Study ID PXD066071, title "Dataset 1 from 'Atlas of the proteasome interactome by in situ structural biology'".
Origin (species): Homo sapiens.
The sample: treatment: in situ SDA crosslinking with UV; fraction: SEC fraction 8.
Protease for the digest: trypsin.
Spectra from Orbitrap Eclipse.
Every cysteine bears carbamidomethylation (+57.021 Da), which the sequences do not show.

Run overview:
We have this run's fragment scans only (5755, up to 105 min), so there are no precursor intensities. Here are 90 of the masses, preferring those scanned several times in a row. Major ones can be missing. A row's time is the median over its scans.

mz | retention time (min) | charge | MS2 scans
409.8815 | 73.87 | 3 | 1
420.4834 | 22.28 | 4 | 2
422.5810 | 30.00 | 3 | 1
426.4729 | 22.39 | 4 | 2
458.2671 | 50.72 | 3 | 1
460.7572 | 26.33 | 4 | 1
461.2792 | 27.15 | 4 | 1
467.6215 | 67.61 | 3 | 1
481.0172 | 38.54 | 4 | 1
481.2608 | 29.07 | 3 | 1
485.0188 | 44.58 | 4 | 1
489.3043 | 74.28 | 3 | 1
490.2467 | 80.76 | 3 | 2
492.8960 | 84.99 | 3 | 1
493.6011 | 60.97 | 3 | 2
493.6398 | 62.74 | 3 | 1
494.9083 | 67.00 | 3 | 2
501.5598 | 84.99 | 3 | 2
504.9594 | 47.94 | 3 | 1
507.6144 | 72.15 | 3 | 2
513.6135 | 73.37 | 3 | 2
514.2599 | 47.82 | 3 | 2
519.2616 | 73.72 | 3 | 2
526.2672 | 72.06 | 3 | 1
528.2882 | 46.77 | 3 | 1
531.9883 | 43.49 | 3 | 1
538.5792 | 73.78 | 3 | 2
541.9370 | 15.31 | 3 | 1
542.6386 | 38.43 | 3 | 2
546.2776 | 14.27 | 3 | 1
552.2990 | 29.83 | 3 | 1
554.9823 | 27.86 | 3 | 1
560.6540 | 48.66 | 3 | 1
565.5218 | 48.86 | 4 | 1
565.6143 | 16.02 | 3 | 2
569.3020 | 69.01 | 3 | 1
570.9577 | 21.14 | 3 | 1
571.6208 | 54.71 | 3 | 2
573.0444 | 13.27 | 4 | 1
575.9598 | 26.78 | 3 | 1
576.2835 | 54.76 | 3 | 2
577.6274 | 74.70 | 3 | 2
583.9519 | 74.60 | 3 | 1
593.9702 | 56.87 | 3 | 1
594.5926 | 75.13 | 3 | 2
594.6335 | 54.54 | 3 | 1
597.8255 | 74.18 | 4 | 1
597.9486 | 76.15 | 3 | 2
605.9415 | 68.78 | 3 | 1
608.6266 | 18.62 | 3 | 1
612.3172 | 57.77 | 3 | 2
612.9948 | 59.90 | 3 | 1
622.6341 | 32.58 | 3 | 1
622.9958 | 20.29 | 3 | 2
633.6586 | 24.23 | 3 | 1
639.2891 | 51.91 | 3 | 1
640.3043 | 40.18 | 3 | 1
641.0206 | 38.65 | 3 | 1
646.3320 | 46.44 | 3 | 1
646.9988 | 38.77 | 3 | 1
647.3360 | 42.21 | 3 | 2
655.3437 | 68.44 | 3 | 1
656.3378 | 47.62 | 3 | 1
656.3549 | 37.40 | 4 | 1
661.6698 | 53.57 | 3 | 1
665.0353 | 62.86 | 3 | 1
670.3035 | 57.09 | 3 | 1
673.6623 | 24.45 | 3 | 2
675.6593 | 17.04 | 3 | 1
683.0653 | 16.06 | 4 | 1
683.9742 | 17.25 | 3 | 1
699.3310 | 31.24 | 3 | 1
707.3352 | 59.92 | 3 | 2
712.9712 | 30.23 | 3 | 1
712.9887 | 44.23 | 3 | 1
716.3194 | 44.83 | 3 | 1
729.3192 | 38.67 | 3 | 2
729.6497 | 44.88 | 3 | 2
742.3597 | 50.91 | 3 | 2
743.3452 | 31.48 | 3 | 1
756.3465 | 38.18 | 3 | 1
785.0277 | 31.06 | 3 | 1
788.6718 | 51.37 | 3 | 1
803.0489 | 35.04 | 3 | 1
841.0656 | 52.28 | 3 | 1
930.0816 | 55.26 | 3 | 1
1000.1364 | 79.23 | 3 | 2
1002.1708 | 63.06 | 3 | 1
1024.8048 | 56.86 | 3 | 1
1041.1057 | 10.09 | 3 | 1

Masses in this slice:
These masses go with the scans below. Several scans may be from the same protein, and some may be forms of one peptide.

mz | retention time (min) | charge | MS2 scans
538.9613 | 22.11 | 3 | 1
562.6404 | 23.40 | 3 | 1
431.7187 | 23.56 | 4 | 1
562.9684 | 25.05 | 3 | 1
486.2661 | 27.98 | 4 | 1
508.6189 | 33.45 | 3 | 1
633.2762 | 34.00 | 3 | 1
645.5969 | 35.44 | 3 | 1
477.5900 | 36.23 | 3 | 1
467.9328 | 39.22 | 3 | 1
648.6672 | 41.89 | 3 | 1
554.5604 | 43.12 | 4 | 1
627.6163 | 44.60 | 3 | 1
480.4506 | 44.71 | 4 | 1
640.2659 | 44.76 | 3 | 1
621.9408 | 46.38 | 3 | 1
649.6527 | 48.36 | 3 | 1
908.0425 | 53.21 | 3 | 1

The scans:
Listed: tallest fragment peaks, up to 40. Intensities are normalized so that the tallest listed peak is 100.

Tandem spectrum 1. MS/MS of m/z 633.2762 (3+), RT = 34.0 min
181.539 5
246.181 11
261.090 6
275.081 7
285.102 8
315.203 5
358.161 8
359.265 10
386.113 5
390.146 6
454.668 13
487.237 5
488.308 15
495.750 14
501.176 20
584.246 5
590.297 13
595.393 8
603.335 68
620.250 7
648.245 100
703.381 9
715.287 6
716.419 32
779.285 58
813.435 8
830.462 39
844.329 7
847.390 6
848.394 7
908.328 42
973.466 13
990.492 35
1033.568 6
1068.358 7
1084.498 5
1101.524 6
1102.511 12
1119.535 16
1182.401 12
Peptide: HM[+15.9949]SEFMECNLN[+0.9840]ELVK
Match probability: 99%
Lower-ranked matches: none
Peak identities: 246.18 y2 | 261.09 internal-ME | 275.08 internal-CN | 285.10 b2 | 358.16 internal-LN[+0.9840]E | 359.27 y3 | 390.15 b6²⁺ | 454.67 b7²⁺ | 487.24 y8-NH3²⁺ | 488.31 y4 | 495.75 y8²⁺ | 501.18 b4 | 584.25 b5-CH4SO | 603.34 y5 | 620.25 a5 | 648.25 b5 | 715.29 b6-CH4SO | 716.42 y6 | 779.29 b6 | 813.44 y7-NH3 | 830.46 y7 | 844.33 b7-CH4SO | 908.33 b7 | 973.47 y8-NH3 | 990.49 y8 | 1068.36 b8 | 1101.52 y9-H2O | 1102.51 y9-NH3 | 1119.54 y9 | 1182.40 b9

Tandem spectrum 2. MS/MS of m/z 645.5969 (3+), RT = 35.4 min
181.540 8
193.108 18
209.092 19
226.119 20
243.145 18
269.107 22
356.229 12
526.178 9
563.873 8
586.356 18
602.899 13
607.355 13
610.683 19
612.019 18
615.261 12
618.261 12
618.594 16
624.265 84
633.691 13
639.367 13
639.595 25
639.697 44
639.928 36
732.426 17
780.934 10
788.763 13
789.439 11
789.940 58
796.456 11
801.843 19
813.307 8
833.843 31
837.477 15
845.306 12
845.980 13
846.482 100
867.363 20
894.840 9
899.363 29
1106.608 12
Peptide: HMSEFM[+15.9949]ECNLNELVK with a calcium ion in place of two protons (+37.947 Da); the site is not settled
Match probability: 25%
Lower-ranked matches: other (75%)
Peak identities: 269.11 b2 | 610.68 b9²⁺ | 624.27 precursor-CH4SO³⁺ | 639.60 precursor-H2O³⁺ | 639.93 precursor-NH3³⁺ | 788.76 b12²⁺ | 801.84 y13-CH4SO²⁺ | 833.84 y13²⁺ | 845.31 b13²⁺ | 867.36 y14-CH4SO²⁺ | 894.84 b14²⁺ | 899.36 y14²⁺

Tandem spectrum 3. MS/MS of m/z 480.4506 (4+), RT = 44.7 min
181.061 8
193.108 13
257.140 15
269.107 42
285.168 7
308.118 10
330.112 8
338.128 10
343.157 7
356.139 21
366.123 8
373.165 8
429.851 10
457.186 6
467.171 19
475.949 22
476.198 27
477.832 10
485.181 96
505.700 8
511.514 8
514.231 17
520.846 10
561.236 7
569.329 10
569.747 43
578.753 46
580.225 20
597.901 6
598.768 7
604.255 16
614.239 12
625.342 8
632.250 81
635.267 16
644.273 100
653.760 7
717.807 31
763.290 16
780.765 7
Peptide: HMSEFMECNLNELVK plus a calcium ion in place of two protons (+37.947 Da), site not determined
Match probability: 40%
Lower-ranked matches: other (60%)
Peak identities: 269.11 b2 | 338.13 b3-H2O | 356.14 b3 | 457.19 a4 | 467.17 b4-H2O | 475.95 precursor-H2O⁴⁺ | 476.20 precursor-NH3⁴⁺ | 485.18 b4 | 569.75 y9-H2O²⁺ | 578.75 y9²⁺ | 604.26 a5 | 614.24 b5-H2O | 632.25 b5 | 635.27 y10-H2O²⁺ | 644.27 y10²⁺ | 717.81 y11²⁺ | 763.29 b6 | 780.77 b12²⁺

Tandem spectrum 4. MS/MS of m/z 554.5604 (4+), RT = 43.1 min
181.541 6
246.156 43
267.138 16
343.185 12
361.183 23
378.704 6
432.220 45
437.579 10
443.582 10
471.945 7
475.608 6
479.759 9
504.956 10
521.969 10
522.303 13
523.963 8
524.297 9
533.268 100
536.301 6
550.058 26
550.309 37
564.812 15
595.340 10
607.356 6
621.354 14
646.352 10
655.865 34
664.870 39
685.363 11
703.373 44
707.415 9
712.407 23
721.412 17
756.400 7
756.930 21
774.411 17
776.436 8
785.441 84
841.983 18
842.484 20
Peptide: KILHVDN[+0.9840]HIGISIAGLTADAR
Match probability: 65%
Lower-ranked matches: other (35%)
Peak identities: 246.16 y2 | 267.14 y5²⁺ | 343.19 y7-H2O²⁺ | 361.18 y3 | 378.70 y8-H2O²⁺ | 432.22 y4 | 443.58 b12³⁺ | 479.76 b8²⁺ | 504.96 b14³⁺ | 523.96 b15³⁺ | 524.30 b15³⁺ isotope | 533.27 y5 | 536.30 b9²⁺ | 550.06 precursor-H2O⁴⁺ | 550.31 precursor-NH3⁴⁺ | 564.81 b10²⁺ | 595.34 b17³⁺ | 621.35 b11²⁺ | 646.35 y6 | 655.87 b12-H2O²⁺ | 664.87 b12²⁺ | 685.36 y7-H2O | 703.37 y7 | 712.41 b13-H2O²⁺ | 721.41 b13²⁺ | 756.40 y8-H2O | 756.93 b14²⁺ | 774.41 y8 | 776.44 b15-H2O²⁺ | 785.44 b15²⁺ | 841.98 b16²⁺ | 842.48 b16²⁺ isotope

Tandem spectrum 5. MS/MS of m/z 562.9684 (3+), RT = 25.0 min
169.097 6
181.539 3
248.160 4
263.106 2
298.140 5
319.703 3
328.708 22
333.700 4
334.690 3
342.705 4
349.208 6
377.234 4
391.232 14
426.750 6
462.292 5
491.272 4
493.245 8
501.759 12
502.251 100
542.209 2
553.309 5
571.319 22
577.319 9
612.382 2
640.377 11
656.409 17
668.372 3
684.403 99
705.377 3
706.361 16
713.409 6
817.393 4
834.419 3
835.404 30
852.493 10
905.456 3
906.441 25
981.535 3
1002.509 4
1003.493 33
Peptide: ALRETLPAEQ[+0.9840]DLTTK
Match probability: 99%
Lower-ranked matches: none
Peak identities: 169.10 internal-PA | 248.16 y2 | 298.14 internal-PAE | 333.70 b6-H2O²⁺ | 342.71 b6²⁺ | 349.21 y3 | 391.23 b7²⁺ | 426.75 b8²⁺ | 462.29 y4 | 491.27 b9²⁺ | 493.25 y9-H2O²⁺ | 502.25 y9²⁺ | 542.21 internal-PAEQ[+0.9840]D | 553.31 b5-H2O | 571.32 b5 | 577.32 y5 | 656.41 a6 | 684.40 b6 | 706.36 y6 | 817.39 y7-H2O | 835.40 y7 | 852.49 b8 | 906.44 y8 | 981.54 b9 | 1003.49 y9

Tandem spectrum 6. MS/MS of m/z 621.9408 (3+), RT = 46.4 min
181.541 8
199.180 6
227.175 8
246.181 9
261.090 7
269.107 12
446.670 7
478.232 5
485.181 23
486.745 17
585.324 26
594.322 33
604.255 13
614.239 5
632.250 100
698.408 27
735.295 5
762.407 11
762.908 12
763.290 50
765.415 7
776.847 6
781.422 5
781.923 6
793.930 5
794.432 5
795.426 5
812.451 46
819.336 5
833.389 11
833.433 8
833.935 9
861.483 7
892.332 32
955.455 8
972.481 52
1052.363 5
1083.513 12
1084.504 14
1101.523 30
Peptide: HMSEFMECNLN[-17.0265]ELVK
Match probability: 70%
Lower-ranked matches: other (30%)
Peak identities: 246.18 y2 | 261.09 internal-ME | 269.11 b2 | 446.67 b7²⁺ | 478.23 y8-NH3²⁺ | 485.18 b4 | 486.75 y8²⁺ | 585.32 y5 | 604.26 a5 | 614.24 b5-H2O | 632.25 b5 | 698.41 y6 | 735.30 a6 | 763.29 b6 | 795.43 y7-NH3 | 812.45 y7 | 892.33 b7 | 955.46 y8-NH3 | 972.48 y8 | 1052.36 b8 | 1083.51 y9-H2O | 1084.50 y9-NH3 | 1101.52 y9

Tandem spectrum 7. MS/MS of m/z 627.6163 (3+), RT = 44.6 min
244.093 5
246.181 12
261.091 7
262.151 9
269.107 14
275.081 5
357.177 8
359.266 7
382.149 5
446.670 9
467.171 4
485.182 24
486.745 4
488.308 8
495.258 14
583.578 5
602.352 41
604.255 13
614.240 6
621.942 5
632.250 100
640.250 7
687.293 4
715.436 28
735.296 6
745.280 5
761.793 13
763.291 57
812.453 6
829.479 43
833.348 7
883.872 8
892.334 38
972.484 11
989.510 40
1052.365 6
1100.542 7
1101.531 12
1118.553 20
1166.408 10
Relative to scan 1, this peptide measures about 16.98 Da lighter. The peaks in common include that scan's y2, y3 and y4.
Peptide: HMSEFMECNLNELVK
Match probability: 99%
Lower-ranked matches: none
Peak identities: 244.09 internal-NE | 246.18 y2 | 261.09 internal-ME | 269.11 b2 | 275.08 internal-CN | 357.18 internal-LNE | 359.27 y3 | 382.15 b6²⁺ | 446.67 b7²⁺ | 467.17 b4-H2O | 485.18 b4 | 486.75 y8-NH3²⁺ | 488.31 y4 | 495.26 y8²⁺ | 602.35 y5 | 604.26 a5 | 614.24 b5-H2O | 621.94 precursor-NH3³⁺ | 632.25 b5 | 640.25 b10²⁺ | 715.44 y6 | 735.30 a6 | 745.28 b6-H2O | 761.79 b12²⁺ | 763.29 b6 | 812.45 y7-NH3 | 829.48 y7 | 892.33 b7 | 972.48 y8-NH3 | 989.51 y8 | 1052.37 b8 | 1100.54 y9-H2O | 1101.53 y9-NH3 | 1118.55 y9 | 1166.41 b9

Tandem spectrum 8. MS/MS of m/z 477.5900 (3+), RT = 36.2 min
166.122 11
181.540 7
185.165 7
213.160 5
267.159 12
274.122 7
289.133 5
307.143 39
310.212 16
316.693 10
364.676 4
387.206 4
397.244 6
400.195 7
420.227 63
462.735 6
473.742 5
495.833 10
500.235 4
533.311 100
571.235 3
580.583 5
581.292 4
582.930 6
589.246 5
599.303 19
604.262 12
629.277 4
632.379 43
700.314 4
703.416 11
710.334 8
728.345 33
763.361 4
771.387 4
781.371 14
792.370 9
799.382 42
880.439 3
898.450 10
Peptide: EELQVIADLCIK
Match probability: 85%
Lower-ranked matches: other (15%)
Peak identities: 267.16 y4²⁺ | 387.21 internal-LCI | 420.23 y3 | 500.24 b4 | 533.31 y4 | 581.29 b5-H2O | 599.30 b5 | 880.44 b8-H2O | 898.45 b8

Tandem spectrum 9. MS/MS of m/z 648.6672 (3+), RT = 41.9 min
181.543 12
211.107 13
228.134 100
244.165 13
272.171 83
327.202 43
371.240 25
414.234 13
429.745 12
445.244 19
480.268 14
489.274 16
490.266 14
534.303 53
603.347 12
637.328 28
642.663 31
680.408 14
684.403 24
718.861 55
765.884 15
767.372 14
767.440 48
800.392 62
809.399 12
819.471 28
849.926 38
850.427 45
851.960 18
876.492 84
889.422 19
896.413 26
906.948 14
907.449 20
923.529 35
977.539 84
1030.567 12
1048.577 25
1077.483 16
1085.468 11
Peptide: unidentified

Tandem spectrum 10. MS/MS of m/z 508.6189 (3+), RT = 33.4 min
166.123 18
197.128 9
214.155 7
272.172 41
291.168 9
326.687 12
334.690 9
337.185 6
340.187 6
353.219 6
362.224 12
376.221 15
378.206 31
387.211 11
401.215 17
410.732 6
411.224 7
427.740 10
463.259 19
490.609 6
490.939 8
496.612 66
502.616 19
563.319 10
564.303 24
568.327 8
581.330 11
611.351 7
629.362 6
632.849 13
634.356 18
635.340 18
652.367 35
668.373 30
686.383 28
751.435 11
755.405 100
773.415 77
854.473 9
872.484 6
Peptide: unidentified

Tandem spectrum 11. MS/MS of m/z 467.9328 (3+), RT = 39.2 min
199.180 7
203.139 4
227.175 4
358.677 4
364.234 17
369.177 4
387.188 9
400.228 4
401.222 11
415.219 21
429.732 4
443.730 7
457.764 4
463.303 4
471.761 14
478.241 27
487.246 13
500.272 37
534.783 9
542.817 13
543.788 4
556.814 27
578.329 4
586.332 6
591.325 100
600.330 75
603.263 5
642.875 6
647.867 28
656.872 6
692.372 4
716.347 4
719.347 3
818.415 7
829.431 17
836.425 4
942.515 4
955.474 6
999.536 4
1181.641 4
Peptide: ILHVDNHIGISIA
Match probability: 99%
Lower-ranked matches: none
Peak identities: 199.18 a2 | 203.14 y2 | 227.18 b2 | 364.23 b3 | 415.22 b7²⁺ | 463.30 b4 | 471.76 b8²⁺ | 500.27 b9²⁺ | 556.81 b10²⁺ | 578.33 b5 | 591.33 b11-H2O²⁺ | 600.33 b11²⁺ | 647.87 b12-H2O²⁺ | 656.87 b12²⁺ | 692.37 b6 | 829.43 b7 | 942.52 b8 | 999.54 b9 | 1181.64 b11-H2O

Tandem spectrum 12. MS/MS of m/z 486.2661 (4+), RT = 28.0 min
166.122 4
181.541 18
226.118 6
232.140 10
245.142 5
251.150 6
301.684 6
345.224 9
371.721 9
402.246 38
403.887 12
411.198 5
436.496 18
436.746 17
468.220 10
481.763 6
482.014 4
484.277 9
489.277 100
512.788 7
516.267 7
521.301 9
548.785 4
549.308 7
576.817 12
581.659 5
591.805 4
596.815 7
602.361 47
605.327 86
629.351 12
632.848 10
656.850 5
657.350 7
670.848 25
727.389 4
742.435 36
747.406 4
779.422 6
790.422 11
Peptide: IHQHILPQGQGMLSGIGR
Match probability: 99%
Lower-ranked matches: none
Peak identities: 226.12 internal-PQ | 232.14 y2 | 245.14 y5²⁺ | 251.15 b2 | 301.68 y6²⁺ | 345.22 y3 | 371.72 b6²⁺ | 402.25 y4 | 403.89 b11³⁺ | 411.20 internal-PQGQ | 468.22 internal-PQGQG | 481.76 precursor-H2O⁴⁺ | 482.01 precursor-NH3⁴⁺ | 484.28 b8²⁺ | 489.28 y5 | 512.79 b9²⁺ | 516.27 b4 | 576.82 b10²⁺ | 591.81 y12-H2O²⁺ | 596.82 b11-NH3²⁺ | 602.36 y6 | 605.33 b11²⁺ | 629.35 b5 | 657.35 y13²⁺ | 670.85 b12²⁺ | 727.39 b13²⁺ | 742.44 b6 | 790.42 y8

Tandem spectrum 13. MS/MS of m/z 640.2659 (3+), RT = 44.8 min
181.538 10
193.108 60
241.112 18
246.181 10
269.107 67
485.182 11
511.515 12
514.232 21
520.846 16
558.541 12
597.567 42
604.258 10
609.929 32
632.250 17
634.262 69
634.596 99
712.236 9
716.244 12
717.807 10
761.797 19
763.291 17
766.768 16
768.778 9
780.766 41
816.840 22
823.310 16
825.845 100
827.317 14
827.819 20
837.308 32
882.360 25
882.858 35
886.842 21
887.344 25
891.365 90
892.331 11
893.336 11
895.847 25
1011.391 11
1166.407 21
Relative to scan 7, this peptide measures about 37.95 Da heavier. Recurring here: that scan's b2, b4, b5, b6, b7, b9 and y2. Shifted by that mass, divided by the ion's charge: that scan's b12²⁺ to 780.77, y8²⁺ to 514.23.
Peptide: HMSEFMECNLNELVK plus a calcium ion in place of two protons (+37.947 Da), site not determined
Match probability: 90%
Lower-ranked matches: none
Peak identities: 241.11 a2 | 246.18 y2 | 269.11 b2 | 485.18 b4 | 514.23 y8²⁺ | 604.26 a5 | 632.25 b5 | 634.26 precursor-H2O³⁺ | 634.60 precursor-NH3³⁺ | 717.81 y11²⁺ | 763.29 b6 | 780.77 b12²⁺ | 816.84 y13-H2O²⁺ | 825.85 y13²⁺ | 837.31 b13²⁺ | 882.36 y14-H2O²⁺ | 882.86 y14-NH3²⁺ | 886.84 b14²⁺ | 887.34 b14²⁺ isotope | 891.37 y14²⁺ | 892.33 b7 | 893.34 b7 isotope | 1166.41 b9

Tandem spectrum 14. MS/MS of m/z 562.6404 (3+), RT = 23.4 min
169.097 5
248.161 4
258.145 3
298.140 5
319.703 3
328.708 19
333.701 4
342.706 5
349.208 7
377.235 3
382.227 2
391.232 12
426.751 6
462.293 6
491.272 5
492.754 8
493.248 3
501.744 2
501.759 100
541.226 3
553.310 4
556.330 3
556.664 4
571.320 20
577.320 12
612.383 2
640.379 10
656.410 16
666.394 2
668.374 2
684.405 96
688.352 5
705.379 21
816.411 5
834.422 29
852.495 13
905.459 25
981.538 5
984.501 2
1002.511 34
Against scan 5, the neutral mass is about 0.98 Da lighter. The peaks in common include scan 5's b8, b8²⁺, b9, b9²⁺, y2, y3, y4 and y5. Shifted by that mass, divided by the ion's charge: scan 5's y6 to 705.38, y7 to 834.42, y8 to 905.46, y9 to 1002.51, y9²⁺ to 501.76.
Peptide: ALRETLPAEQDLTTK
Match probability: 99%
Lower-ranked matches: none
Peak identities: 169.10 internal-PA | 248.16 y2 | 298.14 internal-PAE | 333.70 b6-H2O²⁺ | 342.71 b6²⁺ | 349.21 y3 | 382.23 b7-H2O²⁺ | 391.23 b7²⁺ | 426.75 b8²⁺ | 462.29 y4 | 491.27 b9²⁺ | 492.75 y9-H2O²⁺ | 493.25 y9-NH3²⁺ | 501.76 y9²⁺ | 541.23 internal-PAEQD | 553.31 b5-H2O | 571.32 b5 | 577.32 y5 | 656.41 a6 | 666.39 b6-H2O | 684.41 b6 | 688.35 y6-NH3 | 705.38 y6 | 816.41 y7-H2O | 834.42 y7 | 852.50 b8 | 905.46 y8 | 981.54 b9 | 984.50 y9-H2O | 1002.51 y9

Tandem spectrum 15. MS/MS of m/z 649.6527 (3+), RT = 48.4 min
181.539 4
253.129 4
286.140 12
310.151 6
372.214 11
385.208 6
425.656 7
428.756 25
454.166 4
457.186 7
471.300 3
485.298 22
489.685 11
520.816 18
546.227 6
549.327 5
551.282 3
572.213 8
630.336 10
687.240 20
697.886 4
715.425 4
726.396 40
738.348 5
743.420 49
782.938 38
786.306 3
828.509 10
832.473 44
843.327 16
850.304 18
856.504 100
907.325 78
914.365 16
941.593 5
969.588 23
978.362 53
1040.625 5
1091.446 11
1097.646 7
Peptide: RPYGVGLLIAGYDDM[+15.9949]GPH
Match probability: 99%
Lower-ranked matches: none
Peak identities: 253.13 y2 | 310.15 y3 | 372.21 b7²⁺ | 425.66 y7²⁺ | 428.76 b8²⁺ | 454.17 y8²⁺ | 457.19 y4 | 485.30 b9²⁺ | 489.69 y9²⁺ | 520.82 b10²⁺ | 546.23 y10²⁺ | 549.33 b11²⁺ | 572.21 y5 | 630.34 b6 | 687.24 y6 | 715.43 a7 | 726.40 b7-NH3 | 743.42 b7 | 786.31 y7-CH4SO | 828.51 a8 | 843.33 y8-CH4SO | 850.30 y7 | 856.50 b8 | 907.33 y8 | 914.37 y9-CH4SO | 941.59 a9 | 969.59 b9 | 978.36 y9 | 1040.63 b10 | 1091.45 y10 | 1097.65 b11

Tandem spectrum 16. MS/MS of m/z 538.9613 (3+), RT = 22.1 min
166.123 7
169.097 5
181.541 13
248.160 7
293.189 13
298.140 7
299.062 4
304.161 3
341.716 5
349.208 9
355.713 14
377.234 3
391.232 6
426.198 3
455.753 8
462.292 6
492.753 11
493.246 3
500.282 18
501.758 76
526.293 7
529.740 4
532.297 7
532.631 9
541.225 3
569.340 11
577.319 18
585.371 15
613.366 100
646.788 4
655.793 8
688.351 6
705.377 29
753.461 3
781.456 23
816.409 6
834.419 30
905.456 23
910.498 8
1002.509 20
Compared with scan 14, the neutral mass is about 71.04 Da lighter. Recurring here: that scan's y3, y4, y5, y6, y7, y8, y9 and y9²⁺. Moved by the same mass, divided by the ion's charge: that scan's b5 to 500.28 (b4 here), b6 to 613.37 (b5 here), b7²⁺ to 355.71 (b6²⁺ here), b8 to 781.46 (b7 here), b8²⁺ to 391.23 (b7²⁺ here).
Peptide: LRETLPAEQDLTTK
Match probability: 99%
Lower-ranked matches: none
Peak identities: 169.10 internal-PA | 248.16 y2 | 298.14 internal-PAE | 349.21 y3 | 355.71 b6²⁺ | 391.23 b7²⁺ | 426.20 internal-PAEQ | 455.75 b8²⁺ | 462.29 y4 | 492.75 y9-H2O²⁺ | 493.25 y9-NH3²⁺ | 500.28 b4 | 501.76 y9²⁺ | 541.23 internal-PAEQD | 577.32 y5 | 585.37 a5 | 613.37 b5 | 688.35 y6-NH3 | 705.38 y6 | 753.46 a7 | 781.46 b7 | 816.41 y7-H2O | 834.42 y7 | 905.46 y8 | 910.50 b8 | 1002.51 y9

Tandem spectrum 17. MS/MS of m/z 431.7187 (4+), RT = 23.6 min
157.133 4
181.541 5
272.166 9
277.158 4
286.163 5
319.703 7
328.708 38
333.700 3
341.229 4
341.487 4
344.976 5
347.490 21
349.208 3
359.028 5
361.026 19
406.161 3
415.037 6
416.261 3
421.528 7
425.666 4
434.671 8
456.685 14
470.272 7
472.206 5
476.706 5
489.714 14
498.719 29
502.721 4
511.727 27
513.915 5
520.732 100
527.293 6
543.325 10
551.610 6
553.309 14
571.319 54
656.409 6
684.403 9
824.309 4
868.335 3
Compared with scan 14, this peptide measures about 37.95 Da heavier. The peaks in common include scan 14's b5, b6 and y3. Moved by the same mass, divided by the ion's charge: that scan's y9²⁺ to 520.73.
Peptide: ALRETLPAEQDLTTK with a calcium ion in place of two protons (+37.947 Da); the site is not settled
Match probability: 90%
Lower-ranked matches: none
Peak identities: 157.13 a2 | 277.16 b5-H2O²⁺ | 286.16 b5²⁺ | 333.70 b6-H2O²⁺ | 341.23 b3 | 349.21 y3 | 470.27 b4 | 472.21 y8²⁺ | 511.73 y9-H2O²⁺ | 513.92 y13³⁺ | 520.73 y9²⁺ | 543.33 a5 | 551.61 y14³⁺ | 553.31 b5-H2O | 571.32 b5 | 656.41 a6 | 684.40 b6

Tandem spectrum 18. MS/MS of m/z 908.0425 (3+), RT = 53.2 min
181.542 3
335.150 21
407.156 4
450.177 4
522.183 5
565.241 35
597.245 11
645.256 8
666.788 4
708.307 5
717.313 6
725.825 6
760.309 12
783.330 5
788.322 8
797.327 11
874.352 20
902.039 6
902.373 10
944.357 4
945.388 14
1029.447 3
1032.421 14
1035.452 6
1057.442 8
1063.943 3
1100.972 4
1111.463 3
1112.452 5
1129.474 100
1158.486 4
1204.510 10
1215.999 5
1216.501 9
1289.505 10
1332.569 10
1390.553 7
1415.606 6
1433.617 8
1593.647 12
Peptide: AGYDDMGPHIFQTCPSANYFDCR
Match probability: 99%
Lower-ranked matches: none
Peak identities: 335.15 y2 | 407.16 b4 | 450.18 y3 | 522.18 b5 | 565.24 y9²⁺ | 597.25 y4 | 645.26 y10²⁺ | 666.79 b12²⁺ | 708.31 b13-H2O²⁺ | 717.31 b13²⁺ | 760.31 y5 | 788.32 b14-H2O²⁺ | 797.33 b14²⁺ | 874.35 y6 | 902.04 precursor-H2O³⁺ | 902.37 precursor-NH3³⁺ | 944.36 b9 | 945.39 y7 | 1029.45 a10 | 1032.42 y8 | 1035.45 y17²⁺ | 1057.44 b10 | 1100.97 y18²⁺ | 1111.46 y9-H2O | 1112.45 y9-NH3 | 1129.47 y9 | 1158.49 y19²⁺ | 1204.51 b11 | 1216.00 y20²⁺ | 1216.50 y20²⁺ isotope | 1289.51 y10 | 1332.57 b12 | 1390.55 y11 | 1415.61 b13-H2O | 1433.62 b13 | 1593.65 b14

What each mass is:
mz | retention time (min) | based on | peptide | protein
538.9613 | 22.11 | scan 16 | LRETLPAEQDLTTK | PSMA1
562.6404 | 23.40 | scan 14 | ALRETLPAEQDLTTK | PSMA1
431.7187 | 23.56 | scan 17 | ALRETLPAEQDLTTK with a calcium ion in place of two protons (+37.947 Da); the site is not settled | PSMA1
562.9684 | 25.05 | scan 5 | ALRETLPAEQ[+0.9840]DLTTK | PSMA1
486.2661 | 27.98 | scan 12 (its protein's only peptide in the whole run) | IHQHILPQGQGMLSGIGR | NUP133 (rests on one peptide)
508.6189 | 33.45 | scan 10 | unknown | -
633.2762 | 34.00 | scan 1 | HM[+15.9949]SEFMECNLN[+0.9840]ELVK | PSMA1
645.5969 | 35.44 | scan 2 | HMSEFM[+15.9949]ECNLNELVK, carrying a calcium ion in place of two protons (+37.947 Da) at an undetermined site (only a guess) | PSMA1, if the peptide is right
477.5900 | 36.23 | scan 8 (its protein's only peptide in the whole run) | EELQVIADLCIK | KYAT3 (rests on one peptide)
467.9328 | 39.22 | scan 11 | ILHVDNHIGISIA | PSMA1
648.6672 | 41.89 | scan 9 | unknown | -
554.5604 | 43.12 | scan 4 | KILHVDN[+0.9840]HIGISIAGLTADAR (uncertain) | PSMA1, if the peptide is right
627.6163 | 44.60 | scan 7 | HMSEFMECNLNELVK | PSMA1
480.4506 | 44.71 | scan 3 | HMSEFMECNLNELVK, carrying a calcium ion in place of two protons (+37.947 Da) at an undetermined site (only a guess) | PSMA1, if the peptide is right
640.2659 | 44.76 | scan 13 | HMSEFMECNLNELVK with a calcium ion in place of two protons (+37.947 Da) (unlocalised) | PSMA1
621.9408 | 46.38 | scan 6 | HMSEFMECNLN[-17.0265]ELVK (uncertain) | PSMA1, if the peptide is right
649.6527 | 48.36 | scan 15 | RPYGVGLLIAGYDDM[+15.9949]GPH | PSMA1
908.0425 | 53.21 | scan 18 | AGYDDMGPHIFQTCPSANYFDCR | PSMA1

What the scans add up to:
- Scans 1, 5, 7, 11, 13, 14, 15, 16, 17 and 18: 6 peptides of Proteasome subunit alpha type-1 (PSMA1, P25786). These scans cover residues 63-75, 126-157, 175-189 and 194-208 of its 263 residues. Scans 2, 3, 4 and 6 may belong here too.